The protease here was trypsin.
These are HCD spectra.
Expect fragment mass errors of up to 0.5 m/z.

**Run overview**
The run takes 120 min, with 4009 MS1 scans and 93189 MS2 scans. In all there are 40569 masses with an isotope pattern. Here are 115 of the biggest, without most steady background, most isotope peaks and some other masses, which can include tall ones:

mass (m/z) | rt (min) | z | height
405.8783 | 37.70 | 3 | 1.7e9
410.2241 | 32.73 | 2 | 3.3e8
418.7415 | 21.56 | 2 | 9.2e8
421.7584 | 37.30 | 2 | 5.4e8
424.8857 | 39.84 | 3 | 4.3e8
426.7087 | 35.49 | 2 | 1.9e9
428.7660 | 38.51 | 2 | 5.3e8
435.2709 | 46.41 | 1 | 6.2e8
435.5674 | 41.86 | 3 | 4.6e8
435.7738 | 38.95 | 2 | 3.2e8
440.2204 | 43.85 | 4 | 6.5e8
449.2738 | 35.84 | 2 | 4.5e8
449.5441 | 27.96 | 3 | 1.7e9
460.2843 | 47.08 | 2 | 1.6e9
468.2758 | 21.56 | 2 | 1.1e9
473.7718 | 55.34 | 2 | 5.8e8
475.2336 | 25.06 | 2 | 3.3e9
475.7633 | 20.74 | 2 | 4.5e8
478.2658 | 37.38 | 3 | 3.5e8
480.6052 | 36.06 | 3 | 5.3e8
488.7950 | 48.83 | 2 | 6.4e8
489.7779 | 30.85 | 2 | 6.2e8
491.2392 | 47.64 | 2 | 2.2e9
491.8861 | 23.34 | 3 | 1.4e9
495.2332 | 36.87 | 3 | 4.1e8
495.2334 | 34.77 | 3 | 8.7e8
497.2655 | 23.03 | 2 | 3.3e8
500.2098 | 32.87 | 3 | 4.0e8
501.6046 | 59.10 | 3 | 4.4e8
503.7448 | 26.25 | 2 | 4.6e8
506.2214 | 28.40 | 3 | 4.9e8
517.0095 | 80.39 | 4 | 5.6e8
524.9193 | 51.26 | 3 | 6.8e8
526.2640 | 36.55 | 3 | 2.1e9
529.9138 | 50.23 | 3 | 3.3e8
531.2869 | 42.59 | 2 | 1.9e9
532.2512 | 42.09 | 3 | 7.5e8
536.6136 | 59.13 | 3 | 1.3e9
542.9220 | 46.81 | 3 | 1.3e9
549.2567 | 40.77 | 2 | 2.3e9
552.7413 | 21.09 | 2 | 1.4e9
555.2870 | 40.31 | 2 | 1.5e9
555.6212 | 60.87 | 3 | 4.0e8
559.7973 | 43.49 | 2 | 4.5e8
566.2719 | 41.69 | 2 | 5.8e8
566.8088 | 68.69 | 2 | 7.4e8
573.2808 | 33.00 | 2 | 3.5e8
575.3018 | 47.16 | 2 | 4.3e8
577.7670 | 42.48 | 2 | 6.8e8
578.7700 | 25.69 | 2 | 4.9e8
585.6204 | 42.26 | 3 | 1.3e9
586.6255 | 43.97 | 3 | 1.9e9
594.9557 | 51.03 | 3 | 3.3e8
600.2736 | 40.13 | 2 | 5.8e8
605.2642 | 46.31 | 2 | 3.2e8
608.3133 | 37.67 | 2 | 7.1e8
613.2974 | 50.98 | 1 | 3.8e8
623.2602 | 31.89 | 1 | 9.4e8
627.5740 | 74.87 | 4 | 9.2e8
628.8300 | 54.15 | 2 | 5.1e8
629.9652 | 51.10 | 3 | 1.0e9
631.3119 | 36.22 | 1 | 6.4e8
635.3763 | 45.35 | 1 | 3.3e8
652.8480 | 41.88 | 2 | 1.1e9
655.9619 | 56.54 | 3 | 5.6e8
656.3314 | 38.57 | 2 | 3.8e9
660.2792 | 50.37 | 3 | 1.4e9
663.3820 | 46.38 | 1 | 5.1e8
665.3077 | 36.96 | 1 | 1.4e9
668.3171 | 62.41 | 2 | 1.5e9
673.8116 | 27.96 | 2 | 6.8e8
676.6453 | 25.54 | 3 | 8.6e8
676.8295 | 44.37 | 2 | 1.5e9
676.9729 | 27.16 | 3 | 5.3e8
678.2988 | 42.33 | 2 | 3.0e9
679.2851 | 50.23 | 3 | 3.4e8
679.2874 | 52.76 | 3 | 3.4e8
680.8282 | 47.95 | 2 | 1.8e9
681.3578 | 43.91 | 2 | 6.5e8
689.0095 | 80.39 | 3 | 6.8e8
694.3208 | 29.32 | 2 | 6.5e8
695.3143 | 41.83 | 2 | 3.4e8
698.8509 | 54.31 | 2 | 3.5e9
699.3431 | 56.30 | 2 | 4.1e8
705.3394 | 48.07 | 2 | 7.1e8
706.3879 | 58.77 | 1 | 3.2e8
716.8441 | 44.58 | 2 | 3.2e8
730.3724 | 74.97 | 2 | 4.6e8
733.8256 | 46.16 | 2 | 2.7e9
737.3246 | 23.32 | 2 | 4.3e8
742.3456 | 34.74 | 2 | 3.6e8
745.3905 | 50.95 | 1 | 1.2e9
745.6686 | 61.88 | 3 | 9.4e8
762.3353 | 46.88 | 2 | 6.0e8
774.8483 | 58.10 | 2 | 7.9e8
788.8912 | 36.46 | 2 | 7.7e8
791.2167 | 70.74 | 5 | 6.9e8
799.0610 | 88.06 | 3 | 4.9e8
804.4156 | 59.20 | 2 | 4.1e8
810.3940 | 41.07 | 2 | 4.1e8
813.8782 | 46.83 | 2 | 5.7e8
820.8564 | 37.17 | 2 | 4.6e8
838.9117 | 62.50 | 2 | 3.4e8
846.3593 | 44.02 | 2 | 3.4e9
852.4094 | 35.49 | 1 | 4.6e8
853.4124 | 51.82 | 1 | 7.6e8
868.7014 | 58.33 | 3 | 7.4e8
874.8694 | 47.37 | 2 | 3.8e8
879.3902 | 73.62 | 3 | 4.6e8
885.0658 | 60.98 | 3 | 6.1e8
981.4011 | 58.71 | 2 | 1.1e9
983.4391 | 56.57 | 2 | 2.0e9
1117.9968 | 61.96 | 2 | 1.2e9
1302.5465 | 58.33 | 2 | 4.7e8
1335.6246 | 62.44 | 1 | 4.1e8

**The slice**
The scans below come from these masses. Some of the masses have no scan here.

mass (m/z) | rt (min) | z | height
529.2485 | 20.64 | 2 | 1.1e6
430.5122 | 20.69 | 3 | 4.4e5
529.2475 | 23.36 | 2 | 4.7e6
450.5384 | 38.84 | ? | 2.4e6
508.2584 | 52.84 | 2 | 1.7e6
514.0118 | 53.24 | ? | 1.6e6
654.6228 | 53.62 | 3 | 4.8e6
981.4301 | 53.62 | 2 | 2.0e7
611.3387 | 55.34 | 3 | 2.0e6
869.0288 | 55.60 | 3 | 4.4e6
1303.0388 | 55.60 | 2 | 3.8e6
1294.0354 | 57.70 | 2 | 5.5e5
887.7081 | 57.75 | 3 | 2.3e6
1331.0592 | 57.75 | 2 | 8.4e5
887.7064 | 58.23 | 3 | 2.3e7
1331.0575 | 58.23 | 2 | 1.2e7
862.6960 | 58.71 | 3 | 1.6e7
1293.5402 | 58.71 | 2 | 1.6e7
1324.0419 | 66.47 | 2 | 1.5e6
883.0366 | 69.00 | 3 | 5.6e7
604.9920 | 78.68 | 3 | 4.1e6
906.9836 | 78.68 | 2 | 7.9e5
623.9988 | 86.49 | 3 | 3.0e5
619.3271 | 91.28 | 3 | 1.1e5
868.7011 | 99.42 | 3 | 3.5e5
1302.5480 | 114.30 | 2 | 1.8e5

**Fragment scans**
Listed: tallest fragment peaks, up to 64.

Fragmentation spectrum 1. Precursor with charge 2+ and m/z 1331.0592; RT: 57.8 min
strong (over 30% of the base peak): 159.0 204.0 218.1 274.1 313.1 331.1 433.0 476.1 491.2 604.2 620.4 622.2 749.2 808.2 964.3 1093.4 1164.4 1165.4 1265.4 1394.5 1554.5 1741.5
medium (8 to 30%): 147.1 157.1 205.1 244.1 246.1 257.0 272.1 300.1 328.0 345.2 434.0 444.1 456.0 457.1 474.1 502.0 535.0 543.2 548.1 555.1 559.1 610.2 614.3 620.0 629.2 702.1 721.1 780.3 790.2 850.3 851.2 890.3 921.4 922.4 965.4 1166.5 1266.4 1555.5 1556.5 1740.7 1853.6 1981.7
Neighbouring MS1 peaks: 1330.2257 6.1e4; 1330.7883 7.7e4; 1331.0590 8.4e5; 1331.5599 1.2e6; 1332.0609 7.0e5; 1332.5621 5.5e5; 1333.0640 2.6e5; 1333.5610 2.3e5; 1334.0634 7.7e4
What each peak is:
y1 +K 147.1
y2 +A 218.1
y4 +C(cam)I 491.2
y5 +E 620.4
y6 +E 749.2
y7 +T 850.3
y8 +N 964.3
y9 +E 1093.4
y10 +A 1164.4
y11 +T 1265.4
y12 +E 1394.5
y13 +C(cam) 1554.5
y14 +E(cam) 1740.7
y15 +I 1853.6
y17 +GA 1981.7
b2 +WS 274.1
b8 808.2
b9 +I 921.4
y4-NH3 474.1
b8-H2O 790.2
a2 246.1
a8 780.3
b3-H2O or y3-H2O 313.1
b3 or y3 331.1
y8 iso1 965.4
y10 iso1 1165.4
y11 iso1 1266.4
y13 iso1 1555.5
Best candidate: WSGFSDGAIE(cam)C(cam)ETAENTEEC(cam)IAK
Estimated probability: 90%

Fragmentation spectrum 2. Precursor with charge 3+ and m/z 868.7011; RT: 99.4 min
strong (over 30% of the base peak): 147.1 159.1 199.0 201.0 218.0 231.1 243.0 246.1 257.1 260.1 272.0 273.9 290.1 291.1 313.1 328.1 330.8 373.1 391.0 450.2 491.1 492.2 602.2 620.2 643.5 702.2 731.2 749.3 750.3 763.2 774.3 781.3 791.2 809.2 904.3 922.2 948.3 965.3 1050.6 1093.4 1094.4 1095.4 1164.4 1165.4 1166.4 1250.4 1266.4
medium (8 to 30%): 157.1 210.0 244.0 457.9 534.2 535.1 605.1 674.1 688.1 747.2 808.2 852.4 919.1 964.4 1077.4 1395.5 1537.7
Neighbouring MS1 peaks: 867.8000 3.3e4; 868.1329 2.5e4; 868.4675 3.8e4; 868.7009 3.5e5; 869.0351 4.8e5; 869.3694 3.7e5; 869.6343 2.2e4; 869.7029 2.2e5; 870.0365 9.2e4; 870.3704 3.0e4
Against scan 1, the neutral mass is about 57.02 Da lighter. Shared peaks include scan 1's y1, y2, y4, y5, y6, y8, y9 and y10.
What each peak is:
y1 +K 147.1
y2 +A 218.0
y4 +C(cam)I 491.1
y5 +E 620.2
y6 +E 749.3
y8 +NT 964.4
y9 +E 1093.4
y10 +A 1164.4
y21 2+ 1166.4
b2 +WS 273.9
b8 808.2
y3-H2O 313.1
b14-H2O 2+ 747.2
b17-H2O 2+ 919.1
b3-H2O 2+ or y3-H2O 2+ 157.1
y4 2+ or a2 246.1
imm W 159.1
y6 iso1 750.3
y9 iso1 1094.4
Best candidate: WSGFSDGAIEC(cam)ETAENTEEC(cam)IAK
Estimated probability: 99%

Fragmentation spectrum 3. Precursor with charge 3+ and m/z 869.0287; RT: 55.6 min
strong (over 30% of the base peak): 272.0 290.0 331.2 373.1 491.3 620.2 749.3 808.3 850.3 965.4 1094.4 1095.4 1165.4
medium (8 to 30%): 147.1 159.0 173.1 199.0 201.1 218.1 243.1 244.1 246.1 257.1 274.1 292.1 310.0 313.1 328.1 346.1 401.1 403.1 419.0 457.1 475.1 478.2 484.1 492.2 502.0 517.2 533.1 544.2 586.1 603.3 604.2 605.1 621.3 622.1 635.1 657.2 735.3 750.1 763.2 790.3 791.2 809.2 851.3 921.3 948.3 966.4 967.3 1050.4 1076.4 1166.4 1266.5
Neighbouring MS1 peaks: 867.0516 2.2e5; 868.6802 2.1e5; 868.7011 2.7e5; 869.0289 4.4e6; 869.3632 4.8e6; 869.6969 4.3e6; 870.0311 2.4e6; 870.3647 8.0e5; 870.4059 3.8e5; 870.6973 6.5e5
Relative to scan 2, this peptide measures about 0.98 Da heavier. Recurring here: that scan's b2, b8, y1, y2, y4, y5 and y6.
What each peak is:
y1 +K 147.1
y2 +A 218.1
y3 +I 331.2
y4 +C(cam) 491.3
y5 +E 620.2
y6 +E 749.3
y7 +T 850.3
y8 +N(deam) 965.4
y9 +E 1094.4
y10 +A 1165.4
y11 +T 1266.5
b2 +WS 274.1
b4 +GF 478.2
b8 808.3
b9 +I 921.3
b10 +E 1050.4
y2-NH3 201.1
y5-NH3 603.3
y8-NH3 948.3
y9-H2O 1076.4
b8-H2O 790.3
a2 or y4 2+ 246.1
b3-H2O or y3-H2O 313.1
imm W 159.0
y4 iso1 492.2
y5 iso1 621.3
y6 iso1 750.1
b8-H2O iso1 791.2
b8 iso1 809.2
y7 iso1 851.3
y8 iso1 966.4
y9 iso1 1095.4
Best candidate: WSGFSDGAIEC(cam)ETAEN(deam)TEEC(cam)IAK
Estimated probability: 95%

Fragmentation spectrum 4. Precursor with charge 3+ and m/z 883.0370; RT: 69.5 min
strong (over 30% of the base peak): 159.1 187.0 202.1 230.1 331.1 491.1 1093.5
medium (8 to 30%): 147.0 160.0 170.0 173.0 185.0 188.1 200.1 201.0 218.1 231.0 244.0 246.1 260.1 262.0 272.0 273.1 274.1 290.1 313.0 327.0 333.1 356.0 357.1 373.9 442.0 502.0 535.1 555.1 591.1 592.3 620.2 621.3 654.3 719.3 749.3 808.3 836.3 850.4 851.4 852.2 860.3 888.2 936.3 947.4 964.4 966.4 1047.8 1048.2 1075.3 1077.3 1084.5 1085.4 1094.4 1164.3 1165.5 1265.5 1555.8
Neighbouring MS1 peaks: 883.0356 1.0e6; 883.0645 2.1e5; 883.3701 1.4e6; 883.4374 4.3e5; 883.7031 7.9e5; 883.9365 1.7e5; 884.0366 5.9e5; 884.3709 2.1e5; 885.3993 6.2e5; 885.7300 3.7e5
Relative to scan 1, this peptide measures about 14.01 Da lighter. Recurring here: scan 1's y2, y4, y5, y6, y7, y9, y10 and y11.
What each peak is:
y1 +K 147.0
y2 +A 218.1
y3 +I 331.1
y4 +C(cam) 491.1
y4 2+ 246.1
y5 +E 620.2
y6 +E 749.3
y7 +T 850.4
y9 +EN 1093.5
y10 +A 1164.3
y11 +T 1265.5
b1 +(carb)-W 230.1
b3 +SG 373.9
b8 851.4
y2-H2O 200.1
y2-NH3 201.0
b3-H2O 356.0
a1 202.1
a9 936.3
y8 or b9 964.4
b10-H2O or y9-H2O 1075.3
imm W 159.1
y9 iso1 1094.4
y10 iso1 1165.5
Best candidate: (carb)-WSGFSDGAIEC(cam)ETAENTEEC(cam)IAK
Estimated probability: 75%

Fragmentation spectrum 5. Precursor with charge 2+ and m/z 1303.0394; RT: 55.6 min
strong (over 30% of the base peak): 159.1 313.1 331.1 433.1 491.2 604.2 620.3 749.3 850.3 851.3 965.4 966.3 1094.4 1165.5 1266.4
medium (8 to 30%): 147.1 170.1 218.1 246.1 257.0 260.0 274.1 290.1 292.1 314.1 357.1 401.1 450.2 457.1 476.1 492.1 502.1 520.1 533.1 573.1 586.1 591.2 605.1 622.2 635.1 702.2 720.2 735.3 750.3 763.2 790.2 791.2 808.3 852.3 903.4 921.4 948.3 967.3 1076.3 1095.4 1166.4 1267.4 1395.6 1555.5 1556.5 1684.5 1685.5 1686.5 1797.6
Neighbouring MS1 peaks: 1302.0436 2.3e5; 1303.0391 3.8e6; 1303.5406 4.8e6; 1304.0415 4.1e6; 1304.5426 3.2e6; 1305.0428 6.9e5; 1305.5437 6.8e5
The same neutral mass as scan 3, at another charge and at about the same time. Shared peaks include scan 3's y4, y5, y6, y7, y8, y9, y10 and y11.
What each peak is:
y1 +K 147.1
y2 +A 218.1
y4 +C(cam)I 491.2
y5 +E 620.3
y6 +E 749.3
y7 +T 850.3
y8 +N(deam) 965.4
y9 +E 1094.4
y10 +A 1165.5
y11 +T 1266.4
y12 +E 1395.6
y13 +C(cam) 1555.5
y14 +E 1684.5
y15 +I 1797.6
b2 +WS 274.1
b8 808.3
b9 +I 921.4
y8-NH3 948.3
y9-H2O 1076.3
b2-NH3 257.0
b7-NH3 720.2
b8-H2O 790.2
b9-H2O 903.4
a2 246.1
a4 450.2
b3-H2O or y3-H2O 313.1
b3 or y3 331.1
y4 iso1 492.1
y6 iso1 750.3
b8-H2O iso1 791.2
y7 iso1 851.3
y8 iso1 966.3
y9 iso1 1095.4
y10 iso1 1166.4
y11 iso1 1267.4
y13 iso1 1556.5
y14 iso1 1685.5
Best candidate: WSGFSDGAIEC(cam)ETAEN(deam)TEEC(cam)IAK
Estimated probability: 95%

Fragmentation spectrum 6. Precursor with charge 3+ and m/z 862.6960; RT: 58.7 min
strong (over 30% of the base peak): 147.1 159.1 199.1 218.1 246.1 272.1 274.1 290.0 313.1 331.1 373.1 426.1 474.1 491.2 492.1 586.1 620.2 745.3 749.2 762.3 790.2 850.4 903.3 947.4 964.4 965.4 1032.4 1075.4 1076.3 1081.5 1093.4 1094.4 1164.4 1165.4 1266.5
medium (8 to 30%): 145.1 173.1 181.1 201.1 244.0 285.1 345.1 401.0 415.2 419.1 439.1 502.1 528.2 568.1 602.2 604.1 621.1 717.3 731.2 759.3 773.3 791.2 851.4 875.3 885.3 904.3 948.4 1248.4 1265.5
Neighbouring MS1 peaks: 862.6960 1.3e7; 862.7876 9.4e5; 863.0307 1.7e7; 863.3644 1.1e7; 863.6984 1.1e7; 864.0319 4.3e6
Compared with scan 2, the neutral mass is about 18.02 Da lighter. The peaks in common include that scan's y1, y2, y4, y5, y6, y8, y9 and y10. Moved by the same mass: that scan's b8 to 790.2.
What each peak is:
y1 +K 147.1
y2 +A 218.1
y4 +C(cam)I 491.2
y5 +E 620.2
y6 +E 749.2
y7 +T 850.4
y8 +N 964.4
y9 +E 1093.4
y10 +A 1164.4
y11 +T 1265.5
b2 +WS 274.1
b8 790.2
b9 +I 903.3
b10 +E 1032.4
y2-NH3 201.1
y5-H2O 602.2
y6-H2O 731.2
b8-NH3 773.3
b9-H2O 885.3
a2 246.1
a9 875.3
b3-H2O or y3-H2O 313.1
b3 or y3 331.1
imm W 159.1
y4 iso1 492.1
y5 iso1 621.1
b8 iso1 791.2
y7 iso1 851.4
b9 iso1 904.3
y8 iso1 965.4
y9 iso1 1094.4
y10 iso1 1165.4
Best candidate: WSGFSD(-h2o)GAIEC(cam)ETAENTEEC(cam)IAK
Estimated probability: 60%
Alternative assignments: WSGFS(-h2o)DGAIEC(cam)ETAENTEEC(cam)IAK (15%); WS(-h2o)GFSDGAIEC(cam)ETAENTEEC(cam)IAK (5%)

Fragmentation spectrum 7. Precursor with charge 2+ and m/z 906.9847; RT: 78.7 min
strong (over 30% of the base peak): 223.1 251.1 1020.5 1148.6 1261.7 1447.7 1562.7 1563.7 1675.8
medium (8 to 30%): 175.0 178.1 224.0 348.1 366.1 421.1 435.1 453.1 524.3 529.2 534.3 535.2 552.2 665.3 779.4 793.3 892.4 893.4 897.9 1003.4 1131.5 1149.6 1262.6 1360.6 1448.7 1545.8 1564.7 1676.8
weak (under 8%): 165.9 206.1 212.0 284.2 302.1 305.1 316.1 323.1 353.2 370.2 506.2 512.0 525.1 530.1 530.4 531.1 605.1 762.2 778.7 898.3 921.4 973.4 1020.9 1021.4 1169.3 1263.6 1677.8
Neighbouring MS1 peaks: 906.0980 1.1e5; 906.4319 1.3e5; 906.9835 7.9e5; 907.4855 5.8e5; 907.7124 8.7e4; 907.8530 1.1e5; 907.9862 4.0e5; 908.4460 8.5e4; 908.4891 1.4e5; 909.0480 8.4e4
What each peak is:
y1 +R 175.0
y3 +VF 421.1
y6 +QTE 779.4
y7 +L 892.4
y8 +Q 1020.5
y9 +Q 1148.6
y10 +L 1261.7
y11 +V 1360.6
y12 +S 1447.7
y13 +D 1562.7
y14 +L 1675.8
b2 +HL 251.1
b3 +D 366.1
b4 +S 453.1
b5 +V 552.2
b6 +L 665.3
b7 +Q 793.3
b8 +Q 921.4
b11 +LQT 1263.6
y2-NH3 305.1
y6-NH3 762.2
y8-NH3 1003.4
y9-NH3 1131.5
y13-NH3 1545.8
b3-H2O 348.1
b4-H2O 435.1
b5-H2O 534.3
a2 223.1
a5 524.3
p-H2O 2+ 897.9
b5-H2O iso1 535.2
y7 iso1 893.4
y9 iso1 1149.6
y10 iso1 1262.6
y12 iso1 1448.7
y13 iso1 1563.7
y14 iso1 1676.8
Best candidate: HLDSVLQQLQTEVFR
Estimated probability: 99%

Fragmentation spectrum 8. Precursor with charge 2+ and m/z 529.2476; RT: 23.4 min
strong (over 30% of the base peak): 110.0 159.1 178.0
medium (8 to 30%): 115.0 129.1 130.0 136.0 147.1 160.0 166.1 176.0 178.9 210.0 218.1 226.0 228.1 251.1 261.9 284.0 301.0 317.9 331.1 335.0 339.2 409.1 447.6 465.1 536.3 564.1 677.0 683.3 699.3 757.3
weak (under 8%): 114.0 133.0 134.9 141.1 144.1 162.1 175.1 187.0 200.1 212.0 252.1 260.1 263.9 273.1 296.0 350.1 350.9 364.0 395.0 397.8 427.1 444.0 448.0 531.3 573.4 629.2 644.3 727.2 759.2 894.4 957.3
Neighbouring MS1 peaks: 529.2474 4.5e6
What each peak is:
y1 +K 147.1
y2 +A 218.1
y3 +L 331.1
y6 +EC(cam)H 757.3
y7 +H 894.4
y7 2+ 447.6
b2 +YH 301.0
b5 +EC(cam)H 727.2
y1-H2O 129.1
y2-H2O 200.1
b2-NH3 284.0
a2 273.1
imm H 110.0
Best candidate: YHEC(cam)HLAK
Estimated probability: 99%

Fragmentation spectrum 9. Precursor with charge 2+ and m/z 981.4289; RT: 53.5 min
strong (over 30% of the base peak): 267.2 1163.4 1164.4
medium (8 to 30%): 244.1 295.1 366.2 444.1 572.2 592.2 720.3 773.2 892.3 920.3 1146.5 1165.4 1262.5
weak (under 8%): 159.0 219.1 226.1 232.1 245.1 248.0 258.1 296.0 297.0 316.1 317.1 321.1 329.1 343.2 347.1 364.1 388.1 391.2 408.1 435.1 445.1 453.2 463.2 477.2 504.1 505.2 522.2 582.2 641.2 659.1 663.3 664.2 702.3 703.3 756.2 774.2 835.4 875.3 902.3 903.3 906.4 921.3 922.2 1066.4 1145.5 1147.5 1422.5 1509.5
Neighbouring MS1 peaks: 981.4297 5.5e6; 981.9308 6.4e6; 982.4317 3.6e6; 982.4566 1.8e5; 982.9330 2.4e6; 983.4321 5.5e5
What each peak is:
y2 +PK 244.1
y3 +F 391.2
y4 +N 505.2
y5 +S 592.2
y6 +Q 720.3
y7 +D 835.4
y8 +A 906.4
y9 +C(cam) 1066.4
y10 +P 1163.4
y10 2+ 582.2
y11 +V 1262.5
y12 +C(cam) 1422.5
b2 +FF 295.1
b3 +A 366.2
b4 +S 453.2
y2-H2O 226.1
y6-H2O 702.3
y10-H2O 1145.5
y10-NH3 1146.5
b4-H2O 435.1
b5-H2O 522.2
a2 267.2
y10-NH3 iso1 1147.5
y10 iso1 1164.4
Best candidate: FFASSC(cam)VPC(cam)ADQSNFPK
Estimated probability: 99%

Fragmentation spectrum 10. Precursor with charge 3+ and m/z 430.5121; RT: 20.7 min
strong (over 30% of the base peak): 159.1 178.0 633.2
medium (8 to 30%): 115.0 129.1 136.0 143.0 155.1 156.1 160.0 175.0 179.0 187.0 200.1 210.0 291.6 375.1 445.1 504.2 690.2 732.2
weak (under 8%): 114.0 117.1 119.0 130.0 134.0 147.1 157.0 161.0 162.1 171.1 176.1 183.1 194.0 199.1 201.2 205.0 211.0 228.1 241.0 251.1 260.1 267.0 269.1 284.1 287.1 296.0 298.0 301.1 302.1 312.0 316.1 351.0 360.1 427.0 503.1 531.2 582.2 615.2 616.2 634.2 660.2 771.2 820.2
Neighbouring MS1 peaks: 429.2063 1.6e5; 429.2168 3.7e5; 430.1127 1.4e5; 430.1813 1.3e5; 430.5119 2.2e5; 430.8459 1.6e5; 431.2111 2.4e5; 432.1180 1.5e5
What each peak is:
y1 +H 156.1
y2 +C(cam) 316.1
y3 +E 445.1
y4 +H 582.2
y4 2+ 291.6
b6-H2O 690.2
imm Y 136.0
Best candidate: KSVDDYHEC(cam)H
Estimated probability: 75%

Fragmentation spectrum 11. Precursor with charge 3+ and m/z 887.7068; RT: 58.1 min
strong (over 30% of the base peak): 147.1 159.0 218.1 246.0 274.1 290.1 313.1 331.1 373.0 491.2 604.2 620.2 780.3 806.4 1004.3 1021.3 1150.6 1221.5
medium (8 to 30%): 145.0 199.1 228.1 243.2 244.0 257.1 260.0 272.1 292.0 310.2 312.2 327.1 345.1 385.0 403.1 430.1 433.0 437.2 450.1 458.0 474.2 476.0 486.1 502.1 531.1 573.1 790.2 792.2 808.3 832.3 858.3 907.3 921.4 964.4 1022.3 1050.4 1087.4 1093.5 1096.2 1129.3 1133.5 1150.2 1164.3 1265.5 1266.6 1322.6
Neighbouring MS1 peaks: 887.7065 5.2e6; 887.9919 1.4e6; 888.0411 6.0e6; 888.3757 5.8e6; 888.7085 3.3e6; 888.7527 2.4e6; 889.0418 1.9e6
The same neutral mass as scan 1, at another charge and at about the same time. A modification may sit on another residue here, which would move the fragments between the two sites. Shared peaks include scan 1's b2, b8, b9, y1, y2, y4 and y5.
What each peak is:
y1 +K 147.1
y2 +A 218.1
y4 +C(cam)I 491.2
y5 +E 620.2
y6 +E(cam) 806.4
y7 +T 907.3
y9 +EN 1150.6
y10 +A 1221.5
y11 +T 1322.6
b2 +WS 274.1
b3 +G 331.1
b8 808.3
b9 +I 921.4
b10 +E 1050.4
y4-NH3 474.2
y8-NH3 1004.3
y9-NH3 1133.5
b8-H2O 790.2
a2 246.0
a8 780.3
b3-H2O or y3-H2O 313.1
y8 or b18 2+ 1021.3
imm W 159.0
Best candidate: WSGFSDGAIEC(cam)ETAENTE(cam)EC(cam)IAK
Estimated probability: 65%
Alternative assignments: WSGFSDGAIEC(cam)ETAENTEE(cam)C(cam)IAK (5%)

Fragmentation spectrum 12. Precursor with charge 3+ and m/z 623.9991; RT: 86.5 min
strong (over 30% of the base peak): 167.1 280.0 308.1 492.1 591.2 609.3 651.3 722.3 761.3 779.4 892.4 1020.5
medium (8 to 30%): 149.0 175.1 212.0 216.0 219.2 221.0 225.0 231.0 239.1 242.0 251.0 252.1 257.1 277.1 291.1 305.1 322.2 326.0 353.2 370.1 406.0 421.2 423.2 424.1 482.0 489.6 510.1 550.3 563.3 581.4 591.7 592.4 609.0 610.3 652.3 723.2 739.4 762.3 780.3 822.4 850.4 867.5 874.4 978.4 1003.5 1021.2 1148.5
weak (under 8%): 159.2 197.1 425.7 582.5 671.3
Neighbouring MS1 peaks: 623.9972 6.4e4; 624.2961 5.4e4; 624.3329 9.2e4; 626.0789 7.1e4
What each peak is:
y1 +R 175.1
y2 +F 322.2
y3 +V 421.2
y4 +E 550.3
y5 +T 651.3
y6 +Q 779.4
y7 +L 892.4
y8 +Q 1020.5
y9 +Q 1148.5
b2 +H(cam)L 308.1
b3 +D 423.2
b3 2+ 212.0
b4 +S 510.1
b5 +V 609.3
b6 +L 722.3
b7 +Q 850.4
b7 2+ 425.7
b8 +Q 978.4
y6-H2O 761.3
y7-H2O 874.4
y8-NH3 1003.5
b4-H2O 492.1
b5-H2O 591.2
a1 167.1
a2 280.0
y2-NH3 or b5 2+ 305.1
y5 iso1 652.3
b6 iso1 723.2
y6 iso1 780.3
Best candidate: H(cam)LDSVLQQLQTEVFR
Estimated probability: 40%
Alternative assignments: (cam)-HLDSVLQQLQTEVFR (30%)

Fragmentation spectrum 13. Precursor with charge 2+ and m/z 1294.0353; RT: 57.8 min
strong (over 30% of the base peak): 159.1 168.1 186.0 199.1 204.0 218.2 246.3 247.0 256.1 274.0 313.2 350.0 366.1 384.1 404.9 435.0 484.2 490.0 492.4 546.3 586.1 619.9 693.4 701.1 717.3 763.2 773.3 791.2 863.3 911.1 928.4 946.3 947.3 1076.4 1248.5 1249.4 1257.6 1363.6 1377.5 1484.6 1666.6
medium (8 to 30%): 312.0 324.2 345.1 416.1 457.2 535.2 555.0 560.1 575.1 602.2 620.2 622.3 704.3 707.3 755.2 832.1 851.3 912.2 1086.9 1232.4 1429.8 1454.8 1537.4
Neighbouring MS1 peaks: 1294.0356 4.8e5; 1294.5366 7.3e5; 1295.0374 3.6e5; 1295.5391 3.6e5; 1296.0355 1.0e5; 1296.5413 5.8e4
What each peak is:
y2 +AK 218.2
y5 +EC(cam)I 620.2
y9 1076.4
y11 +TA 1248.5
y12 +E 1377.5
y13 +C(cam) 1537.4
y14 +E 1666.6
b2 +WS 274.0
y3-H2O 313.2
y5-H2O 602.2
b2-H2O 256.1
Best candidate: WSGFSDGAIEC(cam)ETAEN(-nh3)TEEC(cam)IAK
Estimated probability: 40%

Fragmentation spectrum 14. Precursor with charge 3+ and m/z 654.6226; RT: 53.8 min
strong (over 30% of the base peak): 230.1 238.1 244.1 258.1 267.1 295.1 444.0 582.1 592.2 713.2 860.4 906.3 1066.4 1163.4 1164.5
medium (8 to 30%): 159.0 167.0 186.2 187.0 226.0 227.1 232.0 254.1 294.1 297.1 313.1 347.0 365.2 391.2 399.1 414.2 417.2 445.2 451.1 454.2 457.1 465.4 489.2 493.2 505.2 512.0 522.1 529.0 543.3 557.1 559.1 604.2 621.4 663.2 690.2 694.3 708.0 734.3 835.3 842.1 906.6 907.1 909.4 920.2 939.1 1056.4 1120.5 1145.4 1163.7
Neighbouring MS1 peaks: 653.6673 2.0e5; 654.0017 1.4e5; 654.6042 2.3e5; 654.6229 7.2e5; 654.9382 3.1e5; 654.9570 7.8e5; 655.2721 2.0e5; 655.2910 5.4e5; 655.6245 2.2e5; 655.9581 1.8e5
Same neutral mass as scan 9, in a different charge state and at about the same time. Shared peaks include scan 9's y3, y4, y5, y7, y8, y9, y10 and y10 2+.
What each peak is:
y2 +PK 244.1
y3 +F 391.2
y4 +N 505.2
y5 +S 592.2
y7 +DQ 835.3
y8 +A 906.3
y8 2+ 454.2
y9 +C(cam) 1066.4
y10 +P 1163.4
y10 2+ 582.1
b2 +FF 295.1
b9 1056.4
b5-H2O 522.1
a2 267.1
Best candidate: FFASSC(cam)VPC(cam)ADQSNFPK
Estimated probability: 99%

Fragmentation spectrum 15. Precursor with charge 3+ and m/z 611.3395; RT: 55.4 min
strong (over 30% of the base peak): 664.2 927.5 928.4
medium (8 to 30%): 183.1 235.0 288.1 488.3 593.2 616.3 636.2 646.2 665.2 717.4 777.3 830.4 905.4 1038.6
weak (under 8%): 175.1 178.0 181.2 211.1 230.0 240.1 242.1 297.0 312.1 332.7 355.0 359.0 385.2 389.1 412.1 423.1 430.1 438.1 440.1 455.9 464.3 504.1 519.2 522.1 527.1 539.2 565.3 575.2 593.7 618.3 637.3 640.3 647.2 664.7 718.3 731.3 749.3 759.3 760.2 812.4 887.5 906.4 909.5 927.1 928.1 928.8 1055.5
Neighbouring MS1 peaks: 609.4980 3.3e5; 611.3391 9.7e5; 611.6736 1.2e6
What each peak is:
y1 +R 175.1
y2 +L 288.1
y4 +VT 488.3
y5 +Q 616.3
y6 +T 717.4
y7 +L 830.4
y8 +P 927.5
y8 2+ 464.3
y9 +Q 1055.5
b2 +HP 235.0
b5 +ASE 522.1
b6 +A 593.2
b7 +A 664.2
b8 +I 777.3
b9 +Q 905.4
y8-H2O 909.5
y9-NH3 1038.6
b6-H2O 575.2
b7-H2O 646.2
b8-H2O 759.3
a7 636.2
b7-H2O iso1 647.2
y6 iso1 718.3
b8-H2O iso1 760.2
b9 iso1 906.4
Best candidate: HPASEAAIQPLTQVTLR
Estimated probability: 99%

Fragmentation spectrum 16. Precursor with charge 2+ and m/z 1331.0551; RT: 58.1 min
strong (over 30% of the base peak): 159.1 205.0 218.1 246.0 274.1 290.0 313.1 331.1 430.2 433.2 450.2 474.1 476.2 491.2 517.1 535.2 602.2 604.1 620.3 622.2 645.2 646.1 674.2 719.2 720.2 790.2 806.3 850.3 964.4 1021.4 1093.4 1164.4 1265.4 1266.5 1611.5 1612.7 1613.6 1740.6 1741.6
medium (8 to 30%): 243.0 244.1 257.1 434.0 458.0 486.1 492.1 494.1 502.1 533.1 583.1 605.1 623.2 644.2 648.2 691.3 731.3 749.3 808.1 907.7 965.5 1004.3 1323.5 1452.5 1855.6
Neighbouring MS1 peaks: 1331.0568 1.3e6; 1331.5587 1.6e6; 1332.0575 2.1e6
What each peak is: none made
Best candidate: unidentified

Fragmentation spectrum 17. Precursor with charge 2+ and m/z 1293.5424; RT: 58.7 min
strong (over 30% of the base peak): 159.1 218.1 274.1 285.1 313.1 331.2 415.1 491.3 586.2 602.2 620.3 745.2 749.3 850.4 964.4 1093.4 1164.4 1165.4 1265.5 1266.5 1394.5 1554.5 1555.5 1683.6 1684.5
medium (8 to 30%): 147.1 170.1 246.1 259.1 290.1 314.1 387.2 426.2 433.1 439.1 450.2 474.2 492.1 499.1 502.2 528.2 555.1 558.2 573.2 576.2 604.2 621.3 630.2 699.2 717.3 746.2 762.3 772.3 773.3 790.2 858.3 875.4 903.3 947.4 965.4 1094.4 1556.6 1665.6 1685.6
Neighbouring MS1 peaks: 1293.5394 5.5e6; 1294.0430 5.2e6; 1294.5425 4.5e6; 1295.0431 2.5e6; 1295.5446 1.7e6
Compared with scan 2, the neutral mass is about 18.01 Da lighter. The peaks in common include scan 2's y1, y2, y4, y5, y6, y8, y9 and y10. Shifted by that mass: scan 2's b8 to 790.2.
What each peak is:
y1 +K 147.1
y2 +A 218.1
y3 +I 331.2
y4 +C(cam) 491.3
y5 +E 620.3
y6 +E 749.3
y7 +T 850.4
y8 +N 964.4
y9 +E 1093.4
y10 +A 1164.4
y11 +T 1265.5
y12 +E 1394.5
y13 +C(cam) 1554.5
y14 +E 1683.6
b2 +WS 274.1
b8 790.2
b9 +I 903.3
y4-NH3 474.2
y5-H2O 602.2
y8-NH3 947.4
y14-H2O 1665.6
b3-H2O 313.1
b8-H2O 772.3
a2 246.1
a4 450.2
a8 762.3
a9 875.4
y4 iso1 492.1
y5 iso1 621.3
y8 iso1 965.4
y9 iso1 1094.4
y10 iso1 1165.4
y11 iso1 1266.5
y13 iso1 1555.5
y14 iso1 1684.5
Best candidate: WSGFSD(-h2o)GAIEC(cam)ETAENTEEC(cam)IAK
Estimated probability: 60%
Alternative assignments: WSGFS(-h2o)DGAIEC(cam)ETAENTEEC(cam)IAK (15%); WS(-h2o)GFSDGAIEC(cam)ETAENTEEC(cam)IAK (10%)

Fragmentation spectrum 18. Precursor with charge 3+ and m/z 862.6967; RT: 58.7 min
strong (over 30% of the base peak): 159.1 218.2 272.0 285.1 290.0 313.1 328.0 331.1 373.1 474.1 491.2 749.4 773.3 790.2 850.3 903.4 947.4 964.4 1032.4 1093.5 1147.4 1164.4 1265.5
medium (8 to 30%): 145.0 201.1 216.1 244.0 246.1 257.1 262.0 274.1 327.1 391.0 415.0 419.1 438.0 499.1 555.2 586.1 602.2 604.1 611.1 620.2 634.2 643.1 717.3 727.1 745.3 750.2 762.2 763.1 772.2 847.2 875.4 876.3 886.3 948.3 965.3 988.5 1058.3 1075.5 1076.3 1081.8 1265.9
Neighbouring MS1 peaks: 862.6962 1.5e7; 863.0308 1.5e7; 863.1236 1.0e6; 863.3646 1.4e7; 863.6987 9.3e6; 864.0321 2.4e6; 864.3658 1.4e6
Relative to scan 2, this peptide measures about 18.01 Da lighter. Shared peaks include that scan's b2, y2, y4, y5, y6, y8, y9 and y10. Shifted by that mass: scan 2's b8 to 790.2.
What each peak is:
y2 +AK 218.2
y4 +C(cam)I 491.2
y5 +E 620.2
y6 +E 749.4
y7 +T 850.3
y8 +N 964.4
y9 +E 1093.5
y10 +A 1164.4
y11 +T 1265.5
b2 +WS 274.1
b8 790.2
b9 +I 903.4
b10 +E 1032.4
y2-NH3 201.1
y5-H2O 602.2
y8-NH3 947.4
y9-H2O 1075.5
b8-H2O 772.2
a6 634.2
a8 762.2
a9 875.4
a2 or y4 2+ 246.1
b3-H2O or y3-H2O 313.1
b3 or y3 331.1
imm W 159.1
y6 iso1 750.2
y8-NH3 iso1 948.3
y8 iso1 965.3
Best candidate: WSGFSD(-h2o)GAIEC(cam)ETAENTEEC(cam)IAK
Estimated probability: 65%
Alternative assignments: WSGFS(-h2o)DGAIEC(cam)ETAENTEEC(cam)IAK (20%)

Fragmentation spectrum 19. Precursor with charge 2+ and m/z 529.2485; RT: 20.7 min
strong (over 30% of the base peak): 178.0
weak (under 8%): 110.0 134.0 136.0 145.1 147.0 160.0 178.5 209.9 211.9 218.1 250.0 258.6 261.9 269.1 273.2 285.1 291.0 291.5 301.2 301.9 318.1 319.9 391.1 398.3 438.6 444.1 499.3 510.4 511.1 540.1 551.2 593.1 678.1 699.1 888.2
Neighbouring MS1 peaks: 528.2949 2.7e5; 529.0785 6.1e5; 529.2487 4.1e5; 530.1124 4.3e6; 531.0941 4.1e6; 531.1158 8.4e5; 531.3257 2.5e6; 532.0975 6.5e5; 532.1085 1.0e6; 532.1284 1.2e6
What each peak is:
b2 +YH 301.2
Best candidate: YHEC(cam)HLAK
Estimated probability: 35%

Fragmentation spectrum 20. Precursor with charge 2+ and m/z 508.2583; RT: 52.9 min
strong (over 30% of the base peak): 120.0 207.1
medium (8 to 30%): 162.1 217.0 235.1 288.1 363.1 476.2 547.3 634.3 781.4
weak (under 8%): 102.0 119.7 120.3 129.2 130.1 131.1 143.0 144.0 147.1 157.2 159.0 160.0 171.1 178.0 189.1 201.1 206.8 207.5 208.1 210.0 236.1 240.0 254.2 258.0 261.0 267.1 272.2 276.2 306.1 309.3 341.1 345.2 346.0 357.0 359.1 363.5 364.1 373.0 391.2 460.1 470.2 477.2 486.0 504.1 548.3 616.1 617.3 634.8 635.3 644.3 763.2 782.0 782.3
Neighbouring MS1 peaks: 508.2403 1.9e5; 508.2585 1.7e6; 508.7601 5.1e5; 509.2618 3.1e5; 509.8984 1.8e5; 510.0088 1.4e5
What each peak is:
y1 +K 147.1
y2 +E 276.2
y3 +S 363.1
y4 +I 476.2
y5 +A 547.3
y6 +S 634.3
y7 +F 781.4
y7 2+ 391.2
b2 +SF 235.1
y1-H2O 129.2
y2-H2O 258.0
y3-H2O 345.2
y6-NH3 617.3
b2-H2O 217.0
a2 207.1
imm F 120.0
y4 iso1 477.2
y5 iso1 548.3
Best candidate: SFFSAISEK
Estimated probability: 99%

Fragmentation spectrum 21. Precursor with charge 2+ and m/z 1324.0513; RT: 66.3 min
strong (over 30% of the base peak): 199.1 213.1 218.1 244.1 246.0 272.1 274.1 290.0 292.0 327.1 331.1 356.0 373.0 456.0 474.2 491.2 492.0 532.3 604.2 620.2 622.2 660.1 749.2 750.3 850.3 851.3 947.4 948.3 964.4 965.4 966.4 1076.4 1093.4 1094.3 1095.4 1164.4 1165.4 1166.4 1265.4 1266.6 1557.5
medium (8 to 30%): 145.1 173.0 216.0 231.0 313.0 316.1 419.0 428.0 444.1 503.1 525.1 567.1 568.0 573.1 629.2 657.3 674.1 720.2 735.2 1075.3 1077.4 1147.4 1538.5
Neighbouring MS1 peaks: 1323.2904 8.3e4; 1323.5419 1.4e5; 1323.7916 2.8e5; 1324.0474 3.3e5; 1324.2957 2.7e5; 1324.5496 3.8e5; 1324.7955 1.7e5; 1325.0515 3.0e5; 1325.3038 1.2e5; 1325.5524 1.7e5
Relative to scan 1, the neutral mass is about 14.02 Da lighter. Shared peaks include scan 1's y2, y4, y5, y6, y7, y10 and y11.
What each peak is:
y2 +AK 218.1
y3 +I 331.1
y4 +C(cam) 491.2
y5 +E 620.2
y6 +E 749.2
y7 +T 850.3
y10 +AEN 1164.4
y11 +T 1265.4
y10-NH3 1147.4
b3-H2O 356.0
b4-H2O 503.1
y8 or b9 964.4
b10-H2O or y9-H2O 1075.3
y9 or b10 1093.4
y6 iso1 750.3
y10 iso1 1165.4
Best candidate: (carb)-WSGFSDGAIEC(cam)ETAENTEEC(cam)IAK
Estimated probability: 70%

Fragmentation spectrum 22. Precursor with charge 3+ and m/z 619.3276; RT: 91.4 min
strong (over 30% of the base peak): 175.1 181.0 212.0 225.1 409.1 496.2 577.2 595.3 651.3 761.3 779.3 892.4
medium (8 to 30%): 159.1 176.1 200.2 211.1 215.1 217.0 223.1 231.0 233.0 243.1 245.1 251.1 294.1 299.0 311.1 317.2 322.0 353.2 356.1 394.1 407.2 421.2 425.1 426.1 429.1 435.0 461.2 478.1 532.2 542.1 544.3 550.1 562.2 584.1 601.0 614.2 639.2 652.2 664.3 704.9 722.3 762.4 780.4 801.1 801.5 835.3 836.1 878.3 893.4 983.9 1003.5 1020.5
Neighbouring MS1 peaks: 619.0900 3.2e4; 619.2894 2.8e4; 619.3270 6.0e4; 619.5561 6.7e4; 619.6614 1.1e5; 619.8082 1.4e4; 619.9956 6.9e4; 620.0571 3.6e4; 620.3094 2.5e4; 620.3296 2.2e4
Compared with scan 7, the neutral mass is about 43.01 Da heavier. Shared peaks include that scan's y1, y3, y6, y7 and y8. Moved by the same mass: that scan's b2 to 294.1, b3 to 409.1, b4 to 496.2, b5 to 595.3.
What each peak is:
y1 +R 175.1
y2 +F 322.0
y3 +V 421.2
y3 2+ 211.1
y4 +E 550.1
y5 +T 651.3
y6 +Q 779.3
y7 +L 892.4
y8 +Q 1020.5
b1 +(carb)-H 181.0
b2 +L 294.1
b3 +D 409.1
b4 +S 496.2
b5 +V 595.3
y4-H2O 532.2
y6-H2O 761.3
y8-NH3 1003.5
b4-H2O 478.1
b5-H2O 577.2
y5 iso1 652.2
y6 iso1 780.4
y7 iso1 893.4
Best candidate: (carb)-HLDSVLQQLQTEVFR
Estimated probability: 90%

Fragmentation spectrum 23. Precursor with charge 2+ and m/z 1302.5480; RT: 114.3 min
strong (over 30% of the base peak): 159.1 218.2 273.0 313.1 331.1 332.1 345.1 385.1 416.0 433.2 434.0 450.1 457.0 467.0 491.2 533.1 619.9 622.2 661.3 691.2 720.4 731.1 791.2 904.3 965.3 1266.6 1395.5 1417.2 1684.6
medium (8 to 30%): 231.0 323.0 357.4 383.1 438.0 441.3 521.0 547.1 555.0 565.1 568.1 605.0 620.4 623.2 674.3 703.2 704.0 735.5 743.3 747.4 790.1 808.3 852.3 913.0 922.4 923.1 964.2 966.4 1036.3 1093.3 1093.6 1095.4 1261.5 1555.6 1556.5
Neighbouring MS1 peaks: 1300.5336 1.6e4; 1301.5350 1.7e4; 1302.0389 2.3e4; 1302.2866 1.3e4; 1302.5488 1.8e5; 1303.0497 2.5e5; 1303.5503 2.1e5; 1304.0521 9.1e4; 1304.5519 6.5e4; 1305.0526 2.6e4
The same neutral mass as scan 2, in a different charge state, but 15 min later. Recurring here: scan 2's b8, y2, y4, y5, y8 and y9.
What each peak is:
y2 +AK 218.2
y4 +C(cam)I 491.2
y5 +E 619.9
y8 +NTE 964.2
y9 +E 1093.6
b5 565.1
b8 +DGA 808.3
b5-H2O 547.1
b8-H2O 790.1
a4 450.1
y3-H2O or b3-H2O 313.1
b3 or y3 331.1
Best candidate: WSGFSDGAIEC(cam)ETAENTEEC(cam)IAK
Estimated probability: 90%

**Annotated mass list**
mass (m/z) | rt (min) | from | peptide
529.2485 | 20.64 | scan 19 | YHEC(cam)HLAK (only a guess)
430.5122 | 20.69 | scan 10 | KSVDDYHEC(cam)H (uncertain)
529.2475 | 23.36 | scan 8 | YHEC(cam)HLAK
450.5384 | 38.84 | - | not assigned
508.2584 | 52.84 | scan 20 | SFFSAISEK
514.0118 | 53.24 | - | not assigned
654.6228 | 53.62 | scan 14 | FFASSC(cam)VPC(cam)ADQSNFPK
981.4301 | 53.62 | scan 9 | FFASSC(cam)VPC(cam)ADQSNFPK
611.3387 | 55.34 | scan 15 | HPASEAAIQPLTQVTLR
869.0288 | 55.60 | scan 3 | WSGFSDGAIEC(cam)ETAEN(deam)TEEC(cam)IAK
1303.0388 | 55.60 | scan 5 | WSGFSDGAIEC(cam)ETAEN(deam)TEEC(cam)IAK
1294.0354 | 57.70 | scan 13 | WSGFSDGAIEC(cam)ETAEN(-nh3)TEEC(cam)IAK (only a guess)
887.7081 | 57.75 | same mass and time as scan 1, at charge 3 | WSGFSDGAIE(cam)C(cam)ETAENTEEC(cam)IAK
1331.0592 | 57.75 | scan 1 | WSGFSDGAIE(cam)C(cam)ETAENTEEC(cam)IAK
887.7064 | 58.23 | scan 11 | WSGFSDGAIEC(cam)ETAENTE(cam)EC(cam)IAK (uncertain)
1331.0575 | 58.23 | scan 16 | not assigned
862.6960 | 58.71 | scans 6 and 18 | WSGFSD(-h2o)GAIEC(cam)ETAENTEEC(cam)IAK (site uncertain)
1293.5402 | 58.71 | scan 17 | WSGFSD(-h2o)GAIEC(cam)ETAENTEEC(cam)IAK (site uncertain)
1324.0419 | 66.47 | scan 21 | (carb)-WSGFSDGAIEC(cam)ETAENTEEC(cam)IAK (uncertain)
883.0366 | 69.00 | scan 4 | (carb)-WSGFSDGAIEC(cam)ETAENTEEC(cam)IAK (uncertain)
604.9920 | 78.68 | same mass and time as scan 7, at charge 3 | HLDSVLQQLQTEVFR
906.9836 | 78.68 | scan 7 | HLDSVLQQLQTEVFR
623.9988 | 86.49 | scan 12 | H(cam)LDSVLQQLQTEVFR (only a guess)
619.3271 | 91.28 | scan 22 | (carb)-HLDSVLQQLQTEVFR
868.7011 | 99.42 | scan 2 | WSGFSDGAIEC(cam)ETAENTEEC(cam)IAK
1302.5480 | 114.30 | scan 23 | WSGFSDGAIEC(cam)ETAENTEEC(cam)IAK